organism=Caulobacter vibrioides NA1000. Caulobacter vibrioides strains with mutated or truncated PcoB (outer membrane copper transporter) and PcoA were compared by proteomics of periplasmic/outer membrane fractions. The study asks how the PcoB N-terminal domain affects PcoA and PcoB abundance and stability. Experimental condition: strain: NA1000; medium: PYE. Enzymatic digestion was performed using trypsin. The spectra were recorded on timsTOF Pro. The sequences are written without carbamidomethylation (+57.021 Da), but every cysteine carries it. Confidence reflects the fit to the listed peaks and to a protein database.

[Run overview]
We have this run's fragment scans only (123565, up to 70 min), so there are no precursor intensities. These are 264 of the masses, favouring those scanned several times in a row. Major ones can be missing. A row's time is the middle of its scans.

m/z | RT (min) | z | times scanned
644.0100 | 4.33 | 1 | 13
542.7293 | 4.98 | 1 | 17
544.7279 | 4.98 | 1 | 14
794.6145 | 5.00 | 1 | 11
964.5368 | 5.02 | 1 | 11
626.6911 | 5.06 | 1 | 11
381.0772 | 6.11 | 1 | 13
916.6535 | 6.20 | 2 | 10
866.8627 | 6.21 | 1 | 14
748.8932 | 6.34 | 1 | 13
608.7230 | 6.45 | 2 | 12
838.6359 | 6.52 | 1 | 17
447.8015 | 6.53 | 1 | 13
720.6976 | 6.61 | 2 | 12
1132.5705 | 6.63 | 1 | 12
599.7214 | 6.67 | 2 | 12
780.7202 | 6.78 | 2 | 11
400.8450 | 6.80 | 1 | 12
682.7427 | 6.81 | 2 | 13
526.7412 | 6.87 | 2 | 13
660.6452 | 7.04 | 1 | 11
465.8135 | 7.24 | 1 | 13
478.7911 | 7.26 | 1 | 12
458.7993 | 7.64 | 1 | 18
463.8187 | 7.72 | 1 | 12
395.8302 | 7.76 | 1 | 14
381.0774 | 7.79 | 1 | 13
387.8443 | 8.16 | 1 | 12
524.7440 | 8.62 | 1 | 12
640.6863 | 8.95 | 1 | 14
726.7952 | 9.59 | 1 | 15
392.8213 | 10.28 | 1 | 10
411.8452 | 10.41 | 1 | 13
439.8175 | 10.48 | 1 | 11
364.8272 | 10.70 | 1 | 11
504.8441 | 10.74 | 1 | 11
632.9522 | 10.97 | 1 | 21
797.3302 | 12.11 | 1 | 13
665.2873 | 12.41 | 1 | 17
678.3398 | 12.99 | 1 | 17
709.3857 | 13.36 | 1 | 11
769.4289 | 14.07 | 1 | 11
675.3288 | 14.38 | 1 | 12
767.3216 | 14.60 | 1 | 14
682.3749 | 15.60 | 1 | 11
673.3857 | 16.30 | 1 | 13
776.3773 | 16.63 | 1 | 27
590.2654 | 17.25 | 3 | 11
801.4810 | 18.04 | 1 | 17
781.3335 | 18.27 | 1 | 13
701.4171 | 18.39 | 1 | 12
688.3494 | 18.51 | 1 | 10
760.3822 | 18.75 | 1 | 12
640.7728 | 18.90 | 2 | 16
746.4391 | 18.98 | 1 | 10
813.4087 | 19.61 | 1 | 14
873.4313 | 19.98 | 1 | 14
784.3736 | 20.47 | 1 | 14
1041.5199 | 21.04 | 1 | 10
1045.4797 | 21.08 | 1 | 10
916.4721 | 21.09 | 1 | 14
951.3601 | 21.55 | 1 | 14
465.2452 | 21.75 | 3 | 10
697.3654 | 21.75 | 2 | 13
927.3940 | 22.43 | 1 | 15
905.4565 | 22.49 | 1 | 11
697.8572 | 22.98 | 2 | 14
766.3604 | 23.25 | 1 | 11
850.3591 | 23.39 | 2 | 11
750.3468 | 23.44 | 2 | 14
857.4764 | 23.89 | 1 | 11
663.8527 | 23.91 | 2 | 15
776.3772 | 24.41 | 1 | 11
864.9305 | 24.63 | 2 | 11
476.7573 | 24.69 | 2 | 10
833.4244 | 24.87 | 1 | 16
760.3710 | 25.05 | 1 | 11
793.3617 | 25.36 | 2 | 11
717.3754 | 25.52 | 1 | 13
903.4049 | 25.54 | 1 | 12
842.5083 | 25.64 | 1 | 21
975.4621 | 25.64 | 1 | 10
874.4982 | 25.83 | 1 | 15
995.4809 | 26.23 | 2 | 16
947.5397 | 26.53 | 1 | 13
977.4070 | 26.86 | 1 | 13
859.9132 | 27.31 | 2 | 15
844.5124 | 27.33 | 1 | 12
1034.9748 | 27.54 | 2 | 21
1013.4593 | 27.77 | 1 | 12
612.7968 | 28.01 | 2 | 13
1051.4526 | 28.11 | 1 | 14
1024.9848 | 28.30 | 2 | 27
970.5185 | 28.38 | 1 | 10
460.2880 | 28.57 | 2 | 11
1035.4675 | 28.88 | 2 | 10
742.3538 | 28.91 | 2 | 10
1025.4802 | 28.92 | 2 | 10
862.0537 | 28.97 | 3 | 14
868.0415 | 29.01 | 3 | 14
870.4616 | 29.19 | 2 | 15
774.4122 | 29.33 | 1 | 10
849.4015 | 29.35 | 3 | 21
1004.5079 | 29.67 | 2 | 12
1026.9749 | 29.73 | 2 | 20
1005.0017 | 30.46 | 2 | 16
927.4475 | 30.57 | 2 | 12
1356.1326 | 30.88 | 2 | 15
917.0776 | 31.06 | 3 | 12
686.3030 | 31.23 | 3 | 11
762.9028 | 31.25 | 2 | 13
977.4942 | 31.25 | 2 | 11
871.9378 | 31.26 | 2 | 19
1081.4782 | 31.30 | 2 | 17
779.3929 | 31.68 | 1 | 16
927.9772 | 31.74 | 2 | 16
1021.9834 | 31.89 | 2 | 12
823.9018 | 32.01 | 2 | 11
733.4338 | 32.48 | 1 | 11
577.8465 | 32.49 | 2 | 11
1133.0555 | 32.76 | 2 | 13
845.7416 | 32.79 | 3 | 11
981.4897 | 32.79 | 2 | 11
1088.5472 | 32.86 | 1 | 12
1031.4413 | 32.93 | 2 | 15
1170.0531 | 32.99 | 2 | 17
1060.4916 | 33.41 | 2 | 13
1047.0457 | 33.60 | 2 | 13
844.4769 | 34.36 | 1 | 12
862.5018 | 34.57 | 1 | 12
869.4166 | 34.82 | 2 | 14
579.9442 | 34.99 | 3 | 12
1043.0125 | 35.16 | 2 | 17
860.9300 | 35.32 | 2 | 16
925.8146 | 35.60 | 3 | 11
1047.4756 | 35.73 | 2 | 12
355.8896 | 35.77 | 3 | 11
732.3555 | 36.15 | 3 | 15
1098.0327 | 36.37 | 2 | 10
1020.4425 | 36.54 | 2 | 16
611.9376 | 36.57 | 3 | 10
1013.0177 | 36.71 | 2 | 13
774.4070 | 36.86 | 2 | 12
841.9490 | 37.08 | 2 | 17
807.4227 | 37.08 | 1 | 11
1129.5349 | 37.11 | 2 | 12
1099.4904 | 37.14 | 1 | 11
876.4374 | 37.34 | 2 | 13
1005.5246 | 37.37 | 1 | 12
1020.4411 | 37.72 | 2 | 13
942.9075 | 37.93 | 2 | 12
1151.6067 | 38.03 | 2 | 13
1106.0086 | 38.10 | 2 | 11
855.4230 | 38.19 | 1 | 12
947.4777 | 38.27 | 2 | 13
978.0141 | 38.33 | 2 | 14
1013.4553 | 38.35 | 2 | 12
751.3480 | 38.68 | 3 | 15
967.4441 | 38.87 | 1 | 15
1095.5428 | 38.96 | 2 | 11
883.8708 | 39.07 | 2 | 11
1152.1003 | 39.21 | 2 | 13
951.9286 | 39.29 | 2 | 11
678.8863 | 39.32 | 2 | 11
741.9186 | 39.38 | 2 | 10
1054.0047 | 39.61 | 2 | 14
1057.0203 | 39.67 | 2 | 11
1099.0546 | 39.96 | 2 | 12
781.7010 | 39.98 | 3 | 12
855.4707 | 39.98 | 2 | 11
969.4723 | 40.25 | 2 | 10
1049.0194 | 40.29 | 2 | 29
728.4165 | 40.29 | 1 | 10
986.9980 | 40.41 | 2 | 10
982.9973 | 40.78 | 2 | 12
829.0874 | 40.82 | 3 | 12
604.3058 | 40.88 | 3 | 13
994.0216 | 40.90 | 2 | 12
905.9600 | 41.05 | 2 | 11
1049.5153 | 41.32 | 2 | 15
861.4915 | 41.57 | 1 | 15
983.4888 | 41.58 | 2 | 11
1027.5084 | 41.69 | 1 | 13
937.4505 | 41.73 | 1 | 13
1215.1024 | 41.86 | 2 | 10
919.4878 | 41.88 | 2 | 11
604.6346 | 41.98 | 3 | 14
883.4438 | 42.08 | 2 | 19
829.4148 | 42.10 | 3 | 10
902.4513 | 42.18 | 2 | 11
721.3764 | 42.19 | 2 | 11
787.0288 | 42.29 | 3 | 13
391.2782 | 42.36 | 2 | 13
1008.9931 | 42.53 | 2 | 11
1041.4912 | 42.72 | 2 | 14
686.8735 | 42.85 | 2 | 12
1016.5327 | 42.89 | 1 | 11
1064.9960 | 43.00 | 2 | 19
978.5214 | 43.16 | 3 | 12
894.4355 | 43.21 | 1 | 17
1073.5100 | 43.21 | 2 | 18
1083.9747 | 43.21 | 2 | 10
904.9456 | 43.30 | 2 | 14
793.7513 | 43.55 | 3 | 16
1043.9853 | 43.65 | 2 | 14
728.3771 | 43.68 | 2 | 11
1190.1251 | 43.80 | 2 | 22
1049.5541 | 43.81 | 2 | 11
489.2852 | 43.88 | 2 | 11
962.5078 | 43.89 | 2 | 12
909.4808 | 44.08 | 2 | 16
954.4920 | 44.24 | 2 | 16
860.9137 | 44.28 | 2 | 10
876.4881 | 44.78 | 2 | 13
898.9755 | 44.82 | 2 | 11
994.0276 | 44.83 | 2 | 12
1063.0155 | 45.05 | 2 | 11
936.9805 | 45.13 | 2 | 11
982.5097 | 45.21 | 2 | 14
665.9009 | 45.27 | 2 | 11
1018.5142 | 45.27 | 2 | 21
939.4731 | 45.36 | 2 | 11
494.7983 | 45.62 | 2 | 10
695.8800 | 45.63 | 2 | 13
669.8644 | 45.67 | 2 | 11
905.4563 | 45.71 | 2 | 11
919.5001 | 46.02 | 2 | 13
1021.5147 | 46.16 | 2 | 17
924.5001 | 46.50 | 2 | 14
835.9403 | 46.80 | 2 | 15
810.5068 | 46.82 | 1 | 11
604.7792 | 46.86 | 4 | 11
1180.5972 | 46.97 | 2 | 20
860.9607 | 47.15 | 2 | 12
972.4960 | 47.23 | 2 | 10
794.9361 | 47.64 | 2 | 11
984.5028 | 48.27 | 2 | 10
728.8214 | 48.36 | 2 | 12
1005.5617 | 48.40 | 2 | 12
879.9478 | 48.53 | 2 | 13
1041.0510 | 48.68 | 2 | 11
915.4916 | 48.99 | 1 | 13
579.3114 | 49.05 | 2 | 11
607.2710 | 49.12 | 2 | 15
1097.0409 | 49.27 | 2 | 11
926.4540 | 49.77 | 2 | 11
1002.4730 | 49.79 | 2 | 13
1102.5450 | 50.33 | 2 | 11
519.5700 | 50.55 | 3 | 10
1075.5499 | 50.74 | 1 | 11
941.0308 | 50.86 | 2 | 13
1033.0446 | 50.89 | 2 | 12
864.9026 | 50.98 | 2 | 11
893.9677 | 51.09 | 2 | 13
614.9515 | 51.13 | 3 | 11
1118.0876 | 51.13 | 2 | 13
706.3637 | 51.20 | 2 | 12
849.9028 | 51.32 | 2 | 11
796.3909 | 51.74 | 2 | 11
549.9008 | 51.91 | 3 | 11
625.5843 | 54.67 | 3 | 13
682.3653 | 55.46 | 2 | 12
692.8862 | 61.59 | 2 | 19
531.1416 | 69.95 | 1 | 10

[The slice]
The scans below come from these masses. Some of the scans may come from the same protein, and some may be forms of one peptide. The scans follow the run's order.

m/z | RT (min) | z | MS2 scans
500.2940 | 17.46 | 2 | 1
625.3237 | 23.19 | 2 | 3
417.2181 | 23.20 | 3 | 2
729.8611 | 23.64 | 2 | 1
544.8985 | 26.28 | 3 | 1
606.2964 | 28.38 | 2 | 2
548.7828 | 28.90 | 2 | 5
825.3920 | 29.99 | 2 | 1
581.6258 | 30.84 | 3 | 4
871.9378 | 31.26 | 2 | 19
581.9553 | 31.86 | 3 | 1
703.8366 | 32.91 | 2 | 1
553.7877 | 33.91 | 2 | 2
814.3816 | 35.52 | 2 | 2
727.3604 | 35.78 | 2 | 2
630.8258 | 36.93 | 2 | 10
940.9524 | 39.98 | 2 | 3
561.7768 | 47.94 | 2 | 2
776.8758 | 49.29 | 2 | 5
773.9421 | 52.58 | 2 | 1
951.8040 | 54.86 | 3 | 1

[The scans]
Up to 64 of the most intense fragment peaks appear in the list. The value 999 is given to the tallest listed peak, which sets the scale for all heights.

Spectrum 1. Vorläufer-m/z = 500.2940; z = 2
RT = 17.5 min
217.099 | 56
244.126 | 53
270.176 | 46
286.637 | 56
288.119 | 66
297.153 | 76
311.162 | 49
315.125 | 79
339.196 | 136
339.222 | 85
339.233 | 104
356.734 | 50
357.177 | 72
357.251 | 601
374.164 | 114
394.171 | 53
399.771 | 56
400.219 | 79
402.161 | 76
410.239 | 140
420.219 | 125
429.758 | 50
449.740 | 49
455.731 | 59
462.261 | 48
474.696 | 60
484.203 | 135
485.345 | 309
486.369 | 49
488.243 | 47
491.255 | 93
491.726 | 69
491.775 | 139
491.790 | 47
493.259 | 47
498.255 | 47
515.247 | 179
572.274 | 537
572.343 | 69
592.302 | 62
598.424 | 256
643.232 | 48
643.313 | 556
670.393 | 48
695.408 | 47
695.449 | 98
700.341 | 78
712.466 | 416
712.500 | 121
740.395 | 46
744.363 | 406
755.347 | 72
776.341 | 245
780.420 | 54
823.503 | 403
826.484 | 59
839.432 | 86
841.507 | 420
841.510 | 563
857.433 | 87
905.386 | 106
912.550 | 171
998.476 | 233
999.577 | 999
Peak assignments:
m/z 357.251: y3
m/z 485.345: y4
m/z 598.424: y5
m/z 712.466: y6
m/z 356.734: y6 2+
m/z 841.510: y7
m/z 912.550: y8
m/z 288.119: b3
m/z 402.161: b4
m/z 515.247: b5
m/z 740.395: b7
m/z 695.449: y6-NH3
m/z 823.503: y7-H2O
m/z 374.164: a4
m/z 491.775: prec-NH3 2+
m/z 999.577: prec
m/z 357.177: internal ENI
Sequence: SAENIKPLK
Assignment confidence: very high

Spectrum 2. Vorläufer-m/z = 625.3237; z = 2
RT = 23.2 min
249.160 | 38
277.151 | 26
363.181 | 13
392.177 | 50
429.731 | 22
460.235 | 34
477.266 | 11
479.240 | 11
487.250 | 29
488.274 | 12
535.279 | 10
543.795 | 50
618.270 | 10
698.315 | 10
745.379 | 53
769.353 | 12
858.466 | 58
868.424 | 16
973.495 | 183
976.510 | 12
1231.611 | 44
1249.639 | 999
Peak assignments:
m/z 363.181: y3
m/z 460.235: y4
m/z 745.379: y6
m/z 858.466: y7
m/z 429.731: y7 2+
m/z 973.495: y8
m/z 487.250: y8 2+
m/z 543.795: y9 2+
m/z 277.151: b2
m/z 392.177: b3
m/z 535.279: y9-NH3 2+
m/z 479.240: b8-NH3 2+
m/z 249.160: a2
m/z 1249.639: prec
Sequence: YLDLERPSEK
Assignment confidence: very high

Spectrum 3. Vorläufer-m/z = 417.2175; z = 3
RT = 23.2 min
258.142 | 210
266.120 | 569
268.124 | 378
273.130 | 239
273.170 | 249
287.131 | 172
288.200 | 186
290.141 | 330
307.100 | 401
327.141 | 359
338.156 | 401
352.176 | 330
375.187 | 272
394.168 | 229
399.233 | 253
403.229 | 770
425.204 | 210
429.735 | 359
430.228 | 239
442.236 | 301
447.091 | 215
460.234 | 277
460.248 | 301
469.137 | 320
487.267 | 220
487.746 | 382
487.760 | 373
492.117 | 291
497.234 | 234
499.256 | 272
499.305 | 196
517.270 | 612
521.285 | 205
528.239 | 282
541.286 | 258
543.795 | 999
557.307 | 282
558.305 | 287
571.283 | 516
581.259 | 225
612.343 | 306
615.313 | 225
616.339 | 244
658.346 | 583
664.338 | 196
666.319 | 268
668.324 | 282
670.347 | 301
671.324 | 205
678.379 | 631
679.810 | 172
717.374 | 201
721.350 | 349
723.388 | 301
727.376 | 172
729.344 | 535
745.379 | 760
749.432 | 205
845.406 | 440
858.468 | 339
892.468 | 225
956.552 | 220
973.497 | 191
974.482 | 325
The same neutral mass as scan 2, in a different charge state and at about the same time. The peaks in common include scan 2's y4, y6, y7, y7 2+, y8 and y9 2+.
Peak assignments:
m/z 460.234: y4
m/z 616.339: y5
m/z 745.379: y6
m/z 858.468: y7
m/z 429.735: y7 2+
m/z 973.497: y8
m/z 543.795: y9 2+
m/z 974.482: b8
m/z 487.746: b8 2+
m/z 258.142: y2-H2O
m/z 442.236: y4-H2O
m/z 727.376: y6-H2O
m/z 399.233: internal LER
Sequence: YLDLERPSEK
Assignment confidence: very high

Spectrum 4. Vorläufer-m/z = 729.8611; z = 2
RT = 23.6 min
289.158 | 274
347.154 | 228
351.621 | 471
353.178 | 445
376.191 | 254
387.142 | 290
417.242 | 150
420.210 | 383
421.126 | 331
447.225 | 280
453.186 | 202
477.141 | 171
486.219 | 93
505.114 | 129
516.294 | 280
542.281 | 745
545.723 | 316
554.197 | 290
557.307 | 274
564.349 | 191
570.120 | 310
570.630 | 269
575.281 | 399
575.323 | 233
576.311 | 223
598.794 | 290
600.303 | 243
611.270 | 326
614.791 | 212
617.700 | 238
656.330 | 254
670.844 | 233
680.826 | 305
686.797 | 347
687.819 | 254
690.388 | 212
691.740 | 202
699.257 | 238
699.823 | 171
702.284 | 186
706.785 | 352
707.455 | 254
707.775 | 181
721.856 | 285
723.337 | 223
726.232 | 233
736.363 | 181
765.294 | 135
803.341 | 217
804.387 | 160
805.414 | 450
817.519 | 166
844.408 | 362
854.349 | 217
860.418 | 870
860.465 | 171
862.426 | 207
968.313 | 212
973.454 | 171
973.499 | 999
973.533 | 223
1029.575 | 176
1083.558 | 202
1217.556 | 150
Peak assignments:
m/z 289.158: y2
m/z 376.191: y3
m/z 575.281: y5
m/z 860.418: y8
m/z 973.499: y9
m/z 486.219: b4
m/z 656.330: b6
m/z 1083.558: y10-H2O
m/z 542.281: y10-H2O 2+
Sequence: VEEQIGDIAQSNR
Assignment confidence: very high

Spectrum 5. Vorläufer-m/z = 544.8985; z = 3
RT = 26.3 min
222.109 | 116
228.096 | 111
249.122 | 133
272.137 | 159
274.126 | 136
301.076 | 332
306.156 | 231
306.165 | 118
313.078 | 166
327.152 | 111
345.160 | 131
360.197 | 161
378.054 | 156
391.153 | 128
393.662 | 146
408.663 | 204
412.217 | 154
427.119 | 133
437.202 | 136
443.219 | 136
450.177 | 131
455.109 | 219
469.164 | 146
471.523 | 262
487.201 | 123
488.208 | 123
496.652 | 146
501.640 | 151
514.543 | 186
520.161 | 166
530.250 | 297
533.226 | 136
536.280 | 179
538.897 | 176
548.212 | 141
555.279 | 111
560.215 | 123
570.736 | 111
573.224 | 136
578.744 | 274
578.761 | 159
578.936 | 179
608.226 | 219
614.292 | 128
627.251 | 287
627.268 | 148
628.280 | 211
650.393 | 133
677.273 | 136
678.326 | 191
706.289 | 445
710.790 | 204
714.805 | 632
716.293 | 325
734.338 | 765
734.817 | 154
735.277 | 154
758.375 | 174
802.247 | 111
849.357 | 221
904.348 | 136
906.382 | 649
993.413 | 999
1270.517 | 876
Peak assignments:
m/z 306.156: y2
m/z 443.219: y3
m/z 222.109: y3 2+
m/z 530.250: y4
m/z 734.338: y6
m/z 849.357: y7
m/z 906.382: y8
m/z 993.413: y9
m/z 578.744: y10 2+
m/z 1270.517: y11
m/z 714.805: y13 2+
m/z 488.208: y9-H2O 2+
m/z 627.251: y11-NH3 2+
m/z 706.289: y13-NH3 2+
m/z 345.160: b4-H2O
m/z 538.897: prec-H2O 3+
Sequence: GFSANYSGDGFSHMR
Assignment confidence: very high

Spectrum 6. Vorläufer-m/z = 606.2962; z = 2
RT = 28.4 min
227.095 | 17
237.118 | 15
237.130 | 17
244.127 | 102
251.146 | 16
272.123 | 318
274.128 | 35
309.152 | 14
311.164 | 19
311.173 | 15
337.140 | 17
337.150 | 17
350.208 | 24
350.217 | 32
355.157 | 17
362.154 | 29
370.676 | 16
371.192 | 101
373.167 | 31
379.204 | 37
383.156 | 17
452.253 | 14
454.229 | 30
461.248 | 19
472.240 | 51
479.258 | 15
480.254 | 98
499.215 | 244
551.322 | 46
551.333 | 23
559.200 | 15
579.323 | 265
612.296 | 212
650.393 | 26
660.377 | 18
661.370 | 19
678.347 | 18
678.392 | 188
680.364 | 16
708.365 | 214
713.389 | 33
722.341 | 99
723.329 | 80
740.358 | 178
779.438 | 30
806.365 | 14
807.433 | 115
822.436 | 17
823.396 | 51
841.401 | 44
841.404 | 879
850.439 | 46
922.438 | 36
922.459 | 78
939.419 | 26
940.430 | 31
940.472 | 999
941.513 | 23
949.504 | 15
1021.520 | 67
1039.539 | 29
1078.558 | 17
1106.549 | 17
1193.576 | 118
Peak assignments:
m/z 362.154: y3
m/z 499.215: y4
m/z 612.296: y5
m/z 740.358: y6
m/z 370.676: y6 2+
m/z 841.404: y7
m/z 940.472: y8
m/z 1039.539: y9
m/z 272.123: b3
m/z 371.192: b4
m/z 472.240: b5
m/z 713.389: b7
m/z 850.439: b8
m/z 949.504: b9
m/z 1078.558: b10
m/z 722.341: y6-H2O
m/z 723.329: y6-NH3
m/z 823.396: y7-H2O
m/z 922.459: y8-H2O
m/z 1021.520: y9-H2O
m/z 454.229: b5-H2O
m/z 244.127: a3
m/z 350.217: internal LHV
m/z 479.258: internal LHVE
m/z 480.254: internal TQLH
Sequence: DGVVTQLHVED
Assignment confidence: very high

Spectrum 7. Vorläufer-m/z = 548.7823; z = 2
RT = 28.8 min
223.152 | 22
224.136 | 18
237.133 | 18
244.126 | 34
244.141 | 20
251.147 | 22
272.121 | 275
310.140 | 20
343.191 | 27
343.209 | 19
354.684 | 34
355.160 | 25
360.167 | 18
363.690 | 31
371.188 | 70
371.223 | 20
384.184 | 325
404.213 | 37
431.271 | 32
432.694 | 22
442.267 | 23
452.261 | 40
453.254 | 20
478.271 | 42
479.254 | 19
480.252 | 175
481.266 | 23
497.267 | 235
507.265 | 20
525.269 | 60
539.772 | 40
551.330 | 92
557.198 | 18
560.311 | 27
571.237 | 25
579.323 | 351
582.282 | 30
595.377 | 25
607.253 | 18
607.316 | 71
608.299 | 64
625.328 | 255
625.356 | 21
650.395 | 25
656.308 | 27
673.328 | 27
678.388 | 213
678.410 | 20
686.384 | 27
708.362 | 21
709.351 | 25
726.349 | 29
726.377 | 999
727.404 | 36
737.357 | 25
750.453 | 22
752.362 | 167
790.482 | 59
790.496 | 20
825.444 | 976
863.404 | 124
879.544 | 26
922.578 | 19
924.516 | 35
Compared with scan 6, this peptide measures about 115.03 Da lighter. Shared peaks include scan 6's b3 and b4. Moved by the same mass: scan 6's y4 to 384.184 (y3 here), y5 to 497.267 (y4 here), y6 to 625.328 (y5 here), y7 to 726.377 (y6 here), y8 to 825.444 (y7 here).
Peak assignments:
m/z 384.184: y3
m/z 497.267: y4
m/z 625.328: y5
m/z 726.377: y6
m/z 363.690: y6 2+
m/z 825.444: y7
m/z 924.516: y8
m/z 272.121: b3
m/z 371.188: b4
m/z 479.254: y4-H2O
m/z 607.316: y5-H2O
m/z 608.299: y5-NH3
m/z 708.362: y6-H2O
m/z 709.351: y6-NH3
m/z 354.684: y6-H2O 2+
m/z 404.213: y7-H2O 2+
m/z 582.282: b6-H2O
m/z 244.126: a3
m/z 539.772: prec-H2O 2+
m/z 223.152: internal LH-CO
m/z 237.133: internal HV
m/z 251.147: internal LH
m/z 478.271: internal QLHV
m/z 480.252: internal TQLH
Sequence: DGVVTQLHVE
Assignment confidence: very high

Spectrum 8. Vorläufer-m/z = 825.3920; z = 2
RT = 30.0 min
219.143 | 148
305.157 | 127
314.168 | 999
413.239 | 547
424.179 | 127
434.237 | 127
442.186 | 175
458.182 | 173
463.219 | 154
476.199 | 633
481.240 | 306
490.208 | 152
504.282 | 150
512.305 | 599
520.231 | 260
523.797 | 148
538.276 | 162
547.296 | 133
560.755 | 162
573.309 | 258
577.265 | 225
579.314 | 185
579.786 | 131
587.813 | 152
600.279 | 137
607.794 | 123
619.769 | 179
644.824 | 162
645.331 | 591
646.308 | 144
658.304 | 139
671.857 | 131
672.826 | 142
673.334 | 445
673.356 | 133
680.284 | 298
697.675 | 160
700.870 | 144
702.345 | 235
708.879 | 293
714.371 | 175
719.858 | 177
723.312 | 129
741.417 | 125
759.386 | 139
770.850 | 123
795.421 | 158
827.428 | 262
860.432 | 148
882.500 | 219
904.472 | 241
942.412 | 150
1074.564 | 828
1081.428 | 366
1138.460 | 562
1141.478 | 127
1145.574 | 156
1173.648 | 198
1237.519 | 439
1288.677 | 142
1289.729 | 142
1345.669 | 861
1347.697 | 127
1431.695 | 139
Peak assignments:
m/z 680.284: y5
m/z 1081.428: y10
m/z 1138.460: y11
m/z 1237.519: y12
m/z 314.168: b3
m/z 413.239: b4
m/z 512.305: b5
Sequence: DVVVVGGGDTAMDCVR
Assignment confidence: high

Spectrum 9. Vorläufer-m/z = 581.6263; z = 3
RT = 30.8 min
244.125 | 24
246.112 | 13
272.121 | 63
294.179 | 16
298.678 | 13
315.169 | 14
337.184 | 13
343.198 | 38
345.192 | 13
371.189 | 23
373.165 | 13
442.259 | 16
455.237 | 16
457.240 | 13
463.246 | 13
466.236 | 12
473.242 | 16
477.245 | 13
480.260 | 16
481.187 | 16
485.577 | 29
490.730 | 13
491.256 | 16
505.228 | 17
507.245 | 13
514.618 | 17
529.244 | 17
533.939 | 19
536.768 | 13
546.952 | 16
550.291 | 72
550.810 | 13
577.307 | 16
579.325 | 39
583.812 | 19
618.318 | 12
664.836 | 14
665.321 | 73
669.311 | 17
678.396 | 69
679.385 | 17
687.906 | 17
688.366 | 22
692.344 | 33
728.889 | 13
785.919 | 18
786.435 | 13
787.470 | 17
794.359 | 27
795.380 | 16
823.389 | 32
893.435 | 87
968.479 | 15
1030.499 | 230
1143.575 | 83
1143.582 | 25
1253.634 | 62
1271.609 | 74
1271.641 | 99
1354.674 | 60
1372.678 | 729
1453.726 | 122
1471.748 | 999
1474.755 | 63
Relative to scan 6, this peptide measures about 531.28 Da heavier. Shared peaks include scan 6's b3 and b4. Moved by the same mass: scan 6's y3 to 893.435 (y8 here), y4 to 1030.499 (y9 here), y5 to 1143.582 (y10 here), y6 to 1271.641 (y11 here), y7 to 1372.678 (y12 here).
Peak assignments:
m/z 294.179: y2
m/z 550.291: y5
m/z 665.321: y6
m/z 794.359: y7
m/z 893.435: y8
m/z 1030.499: y9
m/z 1143.582: y10
m/z 1271.641: y11
m/z 1372.678: y12
m/z 1471.748: y13
m/z 491.256: y13 3+
m/z 785.919: y14 2+
m/z 272.121: b3
m/z 371.189: b4
m/z 507.245: y9-NH3 2+
m/z 1253.634: y11-H2O
m/z 1354.674: y12-H2O
m/z 1453.726: y13-H2O
m/z 244.125: a3
m/z 343.198: a4
Sequence: DGVVTQLHVEDAGQFK
Assignment confidence: very high

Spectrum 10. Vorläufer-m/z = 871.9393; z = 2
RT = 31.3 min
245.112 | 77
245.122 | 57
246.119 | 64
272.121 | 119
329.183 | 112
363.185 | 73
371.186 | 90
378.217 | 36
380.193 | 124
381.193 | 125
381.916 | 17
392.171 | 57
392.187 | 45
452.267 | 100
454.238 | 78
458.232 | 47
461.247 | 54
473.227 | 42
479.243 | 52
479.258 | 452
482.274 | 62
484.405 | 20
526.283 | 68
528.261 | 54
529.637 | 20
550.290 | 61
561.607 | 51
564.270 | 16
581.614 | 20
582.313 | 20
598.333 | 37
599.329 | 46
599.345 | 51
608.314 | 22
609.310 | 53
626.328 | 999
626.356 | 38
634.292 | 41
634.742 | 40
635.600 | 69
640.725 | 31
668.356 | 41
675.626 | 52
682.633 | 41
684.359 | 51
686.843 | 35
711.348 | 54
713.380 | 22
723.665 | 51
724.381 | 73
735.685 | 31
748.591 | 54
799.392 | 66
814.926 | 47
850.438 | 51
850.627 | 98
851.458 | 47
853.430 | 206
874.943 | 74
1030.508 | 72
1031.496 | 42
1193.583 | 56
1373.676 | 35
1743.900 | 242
Same neutral mass as scan 9, in a different charge state and at about the same time. Recurring here: that scan's b3, b4, y5 and y9.
Peak assignments:
m/z 479.258: y4
m/z 550.290: y5
m/z 1030.508: y9
m/z 686.843: y12 2+
m/z 272.121: b3
m/z 371.186: b4
m/z 713.380: b7
m/z 850.438: b8
m/z 1193.583: b11
m/z 461.247: y4-H2O
m/z 454.238: b5-H2O
Sequence: DGVVTQLHVEDAGQFK
Assignment confidence: high

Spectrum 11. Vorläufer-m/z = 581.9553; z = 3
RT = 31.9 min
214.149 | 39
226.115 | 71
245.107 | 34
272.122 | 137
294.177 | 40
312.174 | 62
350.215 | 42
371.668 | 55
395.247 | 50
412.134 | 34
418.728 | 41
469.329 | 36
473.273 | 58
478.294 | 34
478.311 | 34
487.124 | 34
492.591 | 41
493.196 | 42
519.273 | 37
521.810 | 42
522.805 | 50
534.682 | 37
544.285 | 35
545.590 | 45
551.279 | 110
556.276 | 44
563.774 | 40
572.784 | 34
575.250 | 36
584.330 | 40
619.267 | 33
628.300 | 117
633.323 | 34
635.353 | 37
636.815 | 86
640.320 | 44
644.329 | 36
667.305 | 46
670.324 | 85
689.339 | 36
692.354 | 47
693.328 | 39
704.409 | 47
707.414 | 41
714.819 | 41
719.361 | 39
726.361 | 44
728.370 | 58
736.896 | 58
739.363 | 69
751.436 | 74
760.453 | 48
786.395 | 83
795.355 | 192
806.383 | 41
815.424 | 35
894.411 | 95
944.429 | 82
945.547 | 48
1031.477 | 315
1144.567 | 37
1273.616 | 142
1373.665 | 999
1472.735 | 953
Relative to scan 10, this peptide measures about 0.98 Da heavier. Shared peaks include that scan's b3. Moved by the same mass: scan 10's y5 to 551.279, y9 to 1031.477.
Peak assignments:
m/z 294.177: y2
m/z 551.279: y5
m/z 795.355: y7
m/z 894.411: y8
m/z 1031.477: y9
m/z 1144.567: y10
m/z 572.784: y10 2+
m/z 636.815: y11 2+
m/z 1373.665: y12
m/z 1472.735: y13
m/z 786.395: y14 2+
m/z 272.122: b3
m/z 563.774: y10-H2O 2+
m/z 628.300: y11-NH3 2+
m/z 728.370: y13-NH3 2+
Sequence: DGVVTQLHVEDAGQ[+0.9840]FK
Assignment confidence: high

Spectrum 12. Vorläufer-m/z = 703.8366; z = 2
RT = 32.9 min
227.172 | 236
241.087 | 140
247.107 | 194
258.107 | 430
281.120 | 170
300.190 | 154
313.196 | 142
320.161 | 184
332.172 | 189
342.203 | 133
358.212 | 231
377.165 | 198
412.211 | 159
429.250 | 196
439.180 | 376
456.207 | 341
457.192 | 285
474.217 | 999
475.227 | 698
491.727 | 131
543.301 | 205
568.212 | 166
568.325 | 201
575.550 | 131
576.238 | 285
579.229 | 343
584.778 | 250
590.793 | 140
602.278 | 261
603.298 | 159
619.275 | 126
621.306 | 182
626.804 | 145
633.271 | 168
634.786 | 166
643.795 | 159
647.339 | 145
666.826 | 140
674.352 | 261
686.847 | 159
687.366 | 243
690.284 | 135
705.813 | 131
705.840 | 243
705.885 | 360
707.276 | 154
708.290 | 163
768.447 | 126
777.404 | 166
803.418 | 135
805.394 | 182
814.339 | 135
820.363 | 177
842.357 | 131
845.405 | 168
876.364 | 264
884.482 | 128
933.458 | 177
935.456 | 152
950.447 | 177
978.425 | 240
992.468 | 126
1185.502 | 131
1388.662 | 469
Peak assignments:
m/z 377.165: y3
m/z 474.217: y4
m/z 602.278: y5
m/z 978.425: y9
m/z 227.172: b2
m/z 358.212: b3
m/z 429.250: b4
m/z 674.352: b7
m/z 805.394: b8
m/z 933.458: b9
m/z 258.107: y2-H2O
m/z 456.207: y4-H2O
m/z 457.192: y4-NH3
Sequence: LLMATSGMQPTQE
Assignment confidence: very high

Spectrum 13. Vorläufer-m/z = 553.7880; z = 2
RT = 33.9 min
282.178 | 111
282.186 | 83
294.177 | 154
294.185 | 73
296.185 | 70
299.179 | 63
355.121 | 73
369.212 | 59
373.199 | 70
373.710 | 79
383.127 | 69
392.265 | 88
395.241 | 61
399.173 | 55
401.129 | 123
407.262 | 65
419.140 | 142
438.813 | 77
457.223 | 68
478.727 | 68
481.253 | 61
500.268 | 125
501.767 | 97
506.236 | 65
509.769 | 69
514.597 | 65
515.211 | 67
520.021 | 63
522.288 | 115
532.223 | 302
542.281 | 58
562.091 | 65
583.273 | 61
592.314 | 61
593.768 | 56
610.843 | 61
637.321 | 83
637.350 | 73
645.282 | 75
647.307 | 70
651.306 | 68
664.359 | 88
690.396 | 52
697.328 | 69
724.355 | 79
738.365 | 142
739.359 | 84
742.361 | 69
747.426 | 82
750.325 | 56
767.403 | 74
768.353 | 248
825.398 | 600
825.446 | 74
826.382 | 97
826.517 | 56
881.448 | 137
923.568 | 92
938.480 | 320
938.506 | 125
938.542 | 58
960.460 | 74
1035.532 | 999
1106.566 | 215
Peak assignments:
m/z 294.185: y2
m/z 407.262: y3
m/z 522.288: y4
m/z 637.321: y5
m/z 738.365: y6
m/z 825.398: y7
m/z 938.480: y8
m/z 1035.532: y9
m/z 282.178: b3
m/z 369.212: b4
m/z 960.460: b9
m/z 1106.566: prec
m/z 419.140: internal STDD
Sequence: APISTDDIFK
Assignment confidence: very high

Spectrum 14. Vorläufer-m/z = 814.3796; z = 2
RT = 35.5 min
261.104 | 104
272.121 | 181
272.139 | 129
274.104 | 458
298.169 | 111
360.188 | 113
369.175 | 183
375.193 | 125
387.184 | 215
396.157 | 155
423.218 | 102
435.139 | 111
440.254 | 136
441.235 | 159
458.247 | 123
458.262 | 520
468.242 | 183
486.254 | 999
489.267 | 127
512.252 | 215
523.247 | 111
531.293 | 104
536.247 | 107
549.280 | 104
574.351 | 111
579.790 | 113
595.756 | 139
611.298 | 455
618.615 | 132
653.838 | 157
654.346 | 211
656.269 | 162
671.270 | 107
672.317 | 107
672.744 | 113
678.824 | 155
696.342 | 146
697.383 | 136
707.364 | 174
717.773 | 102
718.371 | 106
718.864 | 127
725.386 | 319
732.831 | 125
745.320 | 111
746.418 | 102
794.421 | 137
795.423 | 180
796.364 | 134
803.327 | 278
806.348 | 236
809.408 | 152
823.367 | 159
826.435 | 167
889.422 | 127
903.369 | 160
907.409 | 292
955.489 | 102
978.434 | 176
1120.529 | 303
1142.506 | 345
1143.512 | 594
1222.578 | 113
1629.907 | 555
Peak assignments:
m/z 903.369: y8
m/z 1142.506: y11
m/z 272.121: b3
m/z 486.254: b5
m/z 654.346: b7
m/z 725.386: b8
m/z 826.435: b9
m/z 1120.529: b11
m/z 468.242: b5-H2O
m/z 707.364: b8-H2O
m/z 955.489: b10-H2O
m/z 458.262: a5
m/z 697.383: a8
m/z 274.104: internal GDT
m/z 387.184: internal GDTL
m/z 396.157: internal TFM[+15.9949]
Sequence: VGDTLPAATFM[+15.9949]TSTAE
Assignment confidence: high

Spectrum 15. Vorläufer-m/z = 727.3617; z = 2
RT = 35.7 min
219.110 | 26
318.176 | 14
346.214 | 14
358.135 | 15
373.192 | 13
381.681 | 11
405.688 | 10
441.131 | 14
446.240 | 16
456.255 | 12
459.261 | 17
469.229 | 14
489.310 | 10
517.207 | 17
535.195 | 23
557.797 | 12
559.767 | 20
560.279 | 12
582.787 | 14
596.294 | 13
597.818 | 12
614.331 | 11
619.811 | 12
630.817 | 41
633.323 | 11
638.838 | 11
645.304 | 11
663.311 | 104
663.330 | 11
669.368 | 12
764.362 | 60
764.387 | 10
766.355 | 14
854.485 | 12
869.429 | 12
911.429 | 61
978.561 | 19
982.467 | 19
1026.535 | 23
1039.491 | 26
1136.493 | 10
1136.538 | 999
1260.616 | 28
Peak assignments:
m/z 663.311: y6
m/z 764.362: y7
m/z 911.429: y8
m/z 982.467: y9
m/z 1039.491: y10
m/z 1136.538: y11
m/z 219.110: b2
m/z 318.176: b3
m/z 645.304: y6-H2O
m/z 559.767: y11-H2O 2+
m/z 517.207: internal PTCSA
Sequence: FAVPGAFTPTCSAK
Assignment confidence: very high

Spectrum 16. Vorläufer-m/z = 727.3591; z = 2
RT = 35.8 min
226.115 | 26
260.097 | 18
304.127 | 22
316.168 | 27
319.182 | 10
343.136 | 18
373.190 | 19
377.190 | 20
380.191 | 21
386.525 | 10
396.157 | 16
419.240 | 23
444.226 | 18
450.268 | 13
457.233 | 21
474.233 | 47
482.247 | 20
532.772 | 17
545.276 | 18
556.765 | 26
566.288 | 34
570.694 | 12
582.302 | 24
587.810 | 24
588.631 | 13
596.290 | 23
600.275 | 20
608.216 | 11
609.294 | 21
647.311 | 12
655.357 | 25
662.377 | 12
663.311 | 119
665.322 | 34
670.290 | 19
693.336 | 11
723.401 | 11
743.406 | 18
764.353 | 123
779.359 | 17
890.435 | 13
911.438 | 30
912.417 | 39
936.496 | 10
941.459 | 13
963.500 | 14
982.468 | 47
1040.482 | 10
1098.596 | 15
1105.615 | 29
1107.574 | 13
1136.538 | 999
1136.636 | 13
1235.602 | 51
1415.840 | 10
The same precursor as scan 15 and at about the same time. The peaks in common include that scan's y6, y7, y8, y9 and y11.
Peak assignments:
m/z 663.311: y6
m/z 764.353: y7
m/z 911.438: y8
m/z 982.468: y9
m/z 1136.538: y11
m/z 1235.602: y12
m/z 609.294: y12-H2O 2+
m/z 474.233: internal PGAFT
Sequence: FAVPGAFTPTCSAK
Assignment confidence: high

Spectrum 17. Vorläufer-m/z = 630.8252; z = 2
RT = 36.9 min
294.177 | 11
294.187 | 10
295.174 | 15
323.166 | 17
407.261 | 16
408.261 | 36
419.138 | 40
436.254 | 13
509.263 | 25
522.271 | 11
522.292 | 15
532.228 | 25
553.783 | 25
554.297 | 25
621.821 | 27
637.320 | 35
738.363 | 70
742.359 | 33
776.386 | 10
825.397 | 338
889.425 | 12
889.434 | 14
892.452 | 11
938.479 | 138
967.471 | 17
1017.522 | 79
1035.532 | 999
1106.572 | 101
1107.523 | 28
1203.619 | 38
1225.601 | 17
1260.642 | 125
Against scan 13, this peptide measures about 154.07 Da heavier. Shared peaks include scan 13's y2, y3, y4, y5, y6, y7, y8 and y9. Moved by the same mass: scan 13's b3 to 436.254 (b5 here).
Peak assignments:
m/z 294.177: y2
m/z 407.261: y3
m/z 522.292: y4
m/z 637.320: y5
m/z 738.363: y6
m/z 825.397: y7
m/z 938.479: y8
m/z 1035.532: y9
m/z 1106.572: y10
m/z 553.783: y10 2+
m/z 1203.619: y11
m/z 323.166: b4
m/z 436.254: b5
m/z 967.471: b10
m/z 1017.522: y9-H2O
m/z 509.263: y9-H2O 2+
m/z 295.174: a4
m/z 408.261: a5
m/z 621.821: prec-H2O 2+
m/z 1260.642: prec
m/z 419.138: internal STDD
Sequence: GPAPISTDDIFK
Assignment confidence: very high

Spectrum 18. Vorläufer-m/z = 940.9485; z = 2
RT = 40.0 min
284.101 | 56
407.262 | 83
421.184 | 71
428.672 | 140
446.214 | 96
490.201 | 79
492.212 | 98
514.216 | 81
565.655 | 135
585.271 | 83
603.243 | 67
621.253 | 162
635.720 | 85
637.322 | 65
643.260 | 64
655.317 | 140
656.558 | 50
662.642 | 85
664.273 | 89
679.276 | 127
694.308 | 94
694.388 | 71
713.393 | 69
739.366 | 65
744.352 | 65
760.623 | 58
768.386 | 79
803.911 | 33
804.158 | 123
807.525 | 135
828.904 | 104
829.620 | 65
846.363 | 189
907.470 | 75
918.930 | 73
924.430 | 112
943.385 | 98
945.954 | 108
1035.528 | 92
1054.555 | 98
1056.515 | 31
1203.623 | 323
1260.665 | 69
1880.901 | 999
Compared with scan 17, this peptide measures about 620.25 Da heavier. Recurring here: scan 17's y3, y5, y9 and y11. Moved by the same mass: scan 17's b5 to 1056.515 (b11 here).
Peak assignments:
m/z 407.262: y3
m/z 637.322: y5
m/z 1035.528: y9
m/z 1203.623: y11
m/z 1260.665: y12
m/z 492.212: b5
m/z 621.253: b6
m/z 846.363: b9
m/z 1056.515: b11
m/z 603.243: b6-H2O
m/z 1880.901: prec
Sequence: MTSTAEGPAPISTDDIFK
Assignment confidence: high

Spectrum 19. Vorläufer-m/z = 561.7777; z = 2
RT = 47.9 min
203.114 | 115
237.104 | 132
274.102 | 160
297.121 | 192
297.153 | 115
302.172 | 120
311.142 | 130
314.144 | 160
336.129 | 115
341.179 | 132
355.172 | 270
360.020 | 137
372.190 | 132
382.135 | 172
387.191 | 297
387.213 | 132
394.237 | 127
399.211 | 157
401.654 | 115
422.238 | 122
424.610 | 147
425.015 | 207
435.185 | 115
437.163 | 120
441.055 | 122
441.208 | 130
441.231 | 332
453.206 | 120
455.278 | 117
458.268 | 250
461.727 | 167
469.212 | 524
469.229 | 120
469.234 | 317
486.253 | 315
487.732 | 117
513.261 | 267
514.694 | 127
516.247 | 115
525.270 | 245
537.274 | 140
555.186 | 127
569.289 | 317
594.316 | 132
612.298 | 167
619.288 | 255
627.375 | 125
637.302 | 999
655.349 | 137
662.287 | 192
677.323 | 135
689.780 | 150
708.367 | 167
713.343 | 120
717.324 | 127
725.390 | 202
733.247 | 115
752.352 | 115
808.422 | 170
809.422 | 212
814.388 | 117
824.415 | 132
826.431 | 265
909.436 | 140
Peak assignments:
m/z 297.121: y2
m/z 469.212: y4
m/z 637.302: y6
m/z 486.253: b5
m/z 725.390: b8
m/z 826.431: b9
m/z 619.288: y6-H2O
m/z 808.422: b9-H2O
m/z 274.102: internal GDT
Sequence: VGDTLPAATFM
Assignment confidence: low

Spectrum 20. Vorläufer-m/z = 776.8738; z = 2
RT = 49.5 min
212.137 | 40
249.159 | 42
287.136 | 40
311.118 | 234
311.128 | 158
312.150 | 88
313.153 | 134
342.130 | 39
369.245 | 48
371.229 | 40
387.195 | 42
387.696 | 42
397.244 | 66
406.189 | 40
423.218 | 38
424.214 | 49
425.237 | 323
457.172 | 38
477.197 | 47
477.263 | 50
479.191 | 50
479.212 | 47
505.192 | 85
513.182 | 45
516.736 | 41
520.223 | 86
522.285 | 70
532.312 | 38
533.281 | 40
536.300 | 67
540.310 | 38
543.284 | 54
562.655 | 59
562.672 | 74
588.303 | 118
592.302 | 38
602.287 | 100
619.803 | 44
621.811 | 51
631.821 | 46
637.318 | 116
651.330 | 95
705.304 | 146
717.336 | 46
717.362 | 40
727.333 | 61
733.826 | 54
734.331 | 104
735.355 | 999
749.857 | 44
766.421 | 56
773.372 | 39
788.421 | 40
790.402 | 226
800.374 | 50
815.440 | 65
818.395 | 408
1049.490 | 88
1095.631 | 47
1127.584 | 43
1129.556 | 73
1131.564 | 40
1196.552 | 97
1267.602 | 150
Peak assignments:
m/z 311.128: y2
m/z 424.214: y3
m/z 735.355: y6
m/z 479.212: b4
m/z 705.304: b6
m/z 818.395: b7
m/z 1129.556: b10
m/z 717.336: y6-H2O
m/z 800.374: b7-H2O
m/z 790.402: a7
m/z 342.130: internal DPE
m/z 505.192: internal YDPE
m/z 588.303: internal PVDIY
Sequence: TVYDPEIPVDIYE
Assignment confidence: moderate

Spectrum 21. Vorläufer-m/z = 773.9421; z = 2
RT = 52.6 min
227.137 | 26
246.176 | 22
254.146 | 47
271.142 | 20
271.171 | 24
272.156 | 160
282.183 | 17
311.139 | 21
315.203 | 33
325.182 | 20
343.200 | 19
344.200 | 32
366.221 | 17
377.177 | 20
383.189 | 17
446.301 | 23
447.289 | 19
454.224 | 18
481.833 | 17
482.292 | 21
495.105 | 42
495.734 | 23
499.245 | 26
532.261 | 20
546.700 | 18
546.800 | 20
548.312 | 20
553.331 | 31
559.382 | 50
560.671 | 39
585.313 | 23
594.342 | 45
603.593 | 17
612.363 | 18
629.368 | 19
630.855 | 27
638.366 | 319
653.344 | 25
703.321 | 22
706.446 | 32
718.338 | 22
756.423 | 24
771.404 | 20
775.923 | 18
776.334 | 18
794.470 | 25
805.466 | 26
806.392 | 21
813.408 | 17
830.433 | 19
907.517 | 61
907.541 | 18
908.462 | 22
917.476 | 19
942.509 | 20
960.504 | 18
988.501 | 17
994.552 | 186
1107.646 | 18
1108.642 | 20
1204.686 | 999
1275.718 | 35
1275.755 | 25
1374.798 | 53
Peak assignments:
m/z 246.176: y2
m/z 446.301: y4
m/z 559.382: y5
m/z 706.446: y6
m/z 907.517: y8
m/z 994.552: y9
m/z 1107.646: y10
m/z 1204.686: y11
m/z 1275.718: y12
m/z 638.366: y12 2+
m/z 1374.798: y13
m/z 272.156: b3
m/z 343.200: b4
m/z 553.331: b6
m/z 988.501: b10
m/z 594.342: y11-NH3 2+
m/z 629.368: y12-H2O 2+
m/z 254.146: b3-H2O
m/z 325.182: b4-H2O
m/z 315.203: a4
m/z 960.504: a10
m/z 499.245: internal PLSNS
m/z 1108.642: y10 13C
Sequence: TAVAPLSNSFISLVK
Assignment confidence: very high

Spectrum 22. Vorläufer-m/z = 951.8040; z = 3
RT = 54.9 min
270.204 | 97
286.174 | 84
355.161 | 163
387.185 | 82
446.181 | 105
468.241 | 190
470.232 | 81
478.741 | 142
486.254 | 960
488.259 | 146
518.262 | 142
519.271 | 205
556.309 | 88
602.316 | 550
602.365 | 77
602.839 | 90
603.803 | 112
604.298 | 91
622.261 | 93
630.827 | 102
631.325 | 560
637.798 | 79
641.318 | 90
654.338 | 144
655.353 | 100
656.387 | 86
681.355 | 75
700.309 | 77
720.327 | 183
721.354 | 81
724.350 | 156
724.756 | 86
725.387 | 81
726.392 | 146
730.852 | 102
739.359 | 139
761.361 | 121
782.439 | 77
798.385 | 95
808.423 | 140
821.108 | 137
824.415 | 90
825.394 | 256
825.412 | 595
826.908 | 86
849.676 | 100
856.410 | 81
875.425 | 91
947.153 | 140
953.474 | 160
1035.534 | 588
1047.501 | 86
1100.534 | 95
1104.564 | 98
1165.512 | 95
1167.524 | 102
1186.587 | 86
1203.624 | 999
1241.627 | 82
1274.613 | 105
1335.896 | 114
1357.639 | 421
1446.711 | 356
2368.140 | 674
Compared with scan 17, this peptide measures about 1592.75 Da heavier. Shared peaks include scan 17's y7, y9 and y11.
Peak assignments:
m/z 825.394: y7
m/z 1035.534: y9
m/z 518.262: y9 2+
m/z 1203.624: y11
m/z 602.316: y11 2+
m/z 630.827: y12 2+
m/z 875.425: y17 2+
m/z 1100.534: y21 2+
m/z 2368.140: y23
m/z 486.254: b5
m/z 654.338: b7
m/z 725.387: b8
m/z 721.354: y6-NH3
m/z 1186.587: y11-NH3
m/z 355.161: b4-H2O
m/z 468.241: b5-H2O
m/z 808.423: b9-H2O
m/z 1274.613: b13-H2O
m/z 1446.711: b15-H2O
m/z 387.185: internal GDTL
Sequence: VGDTLPAATFMTSTAEGPAPISTDDIFK
Assignment confidence: high

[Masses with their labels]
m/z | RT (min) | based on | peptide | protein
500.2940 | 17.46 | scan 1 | SAENIKPLK | qoxA
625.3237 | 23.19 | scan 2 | YLDLERPSEK | qoxA
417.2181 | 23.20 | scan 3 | YLDLERPSEK | qoxA
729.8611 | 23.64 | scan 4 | VEEQIGDIAQSNR | Parvulin-like PPIase (A0A0H3C8Y4)
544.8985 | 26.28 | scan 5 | GFSANYSGDGFSHMR | qoxA
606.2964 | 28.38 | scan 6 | DGVVTQLHVED | Glutathione-dependent peroxiredoxin (A0A0H3CD91)
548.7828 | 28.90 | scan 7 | DGVVTQLHVE | Glutathione-dependent peroxiredoxin (A0A0H3CD91)
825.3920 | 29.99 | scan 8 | DVVVVGGGDTAMDCVR | gltD
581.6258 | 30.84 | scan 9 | DGVVTQLHVEDAGQFK | Glutathione-dependent peroxiredoxin (A0A0H3CD91)
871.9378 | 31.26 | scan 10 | DGVVTQLHVEDAGQFK | Glutathione-dependent peroxiredoxin (A0A0H3CD91)
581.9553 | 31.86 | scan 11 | DGVVTQLHVEDAGQ[+0.9840]FK | Glutathione-dependent peroxiredoxin (A0A0H3CD91)
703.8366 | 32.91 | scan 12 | LLMATSGMQPTQE | Parvulin-like PPIase (A0A0H3C8Y4)
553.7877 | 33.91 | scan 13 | APISTDDIFK | Glutathione-dependent peroxiredoxin (A0A0H3CD91)
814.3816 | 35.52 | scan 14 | VGDTLPAATFM[+15.9949]TSTAE | Glutathione-dependent peroxiredoxin (A0A0H3CD91)
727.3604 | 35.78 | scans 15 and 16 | FAVPGAFTPTCSAK | Glutathione-dependent peroxiredoxin (A0A0H3CD91)
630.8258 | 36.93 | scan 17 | GPAPISTDDIFK | Glutathione-dependent peroxiredoxin (A0A0H3CD91)
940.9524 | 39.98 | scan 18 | MTSTAEGPAPISTDDIFK | Glutathione-dependent peroxiredoxin (A0A0H3CD91)
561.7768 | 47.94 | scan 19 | VGDTLPAATFM (only a guess) | Glutathione-dependent peroxiredoxin (A0A0H3CD91), if the peptide is right
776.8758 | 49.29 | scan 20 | TVYDPEIPVDIYE (uncertain) | FeS assembly SUF system protein (A0A0H3C9H0), if the peptide is right
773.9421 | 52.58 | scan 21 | TAVAPLSNSFISLVK | Cystine transport system permease protein (A0A0H3C842)
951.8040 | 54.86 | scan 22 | VGDTLPAATFMTSTAEGPAPISTDDIFK | Glutathione-dependent peroxiredoxin (A0A0H3CD91)

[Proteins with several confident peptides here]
- Scans 1, 2, 3 and 5: 3 peptides of Ubiquinol oxidase subunit 2 (qoxA, A0A0H3C994). These scans cover residues 132-140, 217-231 and 261-270 of its 353 residues.
- Scans 4 and 12: 2 peptides of Parvulin-like PPIase (CCNA_01759, A0A0H3C8Y4). These scans cover residues 77-89 and 130-142 of its 449 residues.
- Scans 6, 7, 9, 10, 11, 13, 14, 15, 16, 17, 18 and 22: 9 peptides of Glutathione-dependent peroxiredoxin (CCNA_03505, A0A0H3CD91). These scans cover residues 5-32, 39-52 and 134-149 of its 160 residues. Scan 19 may belong here too.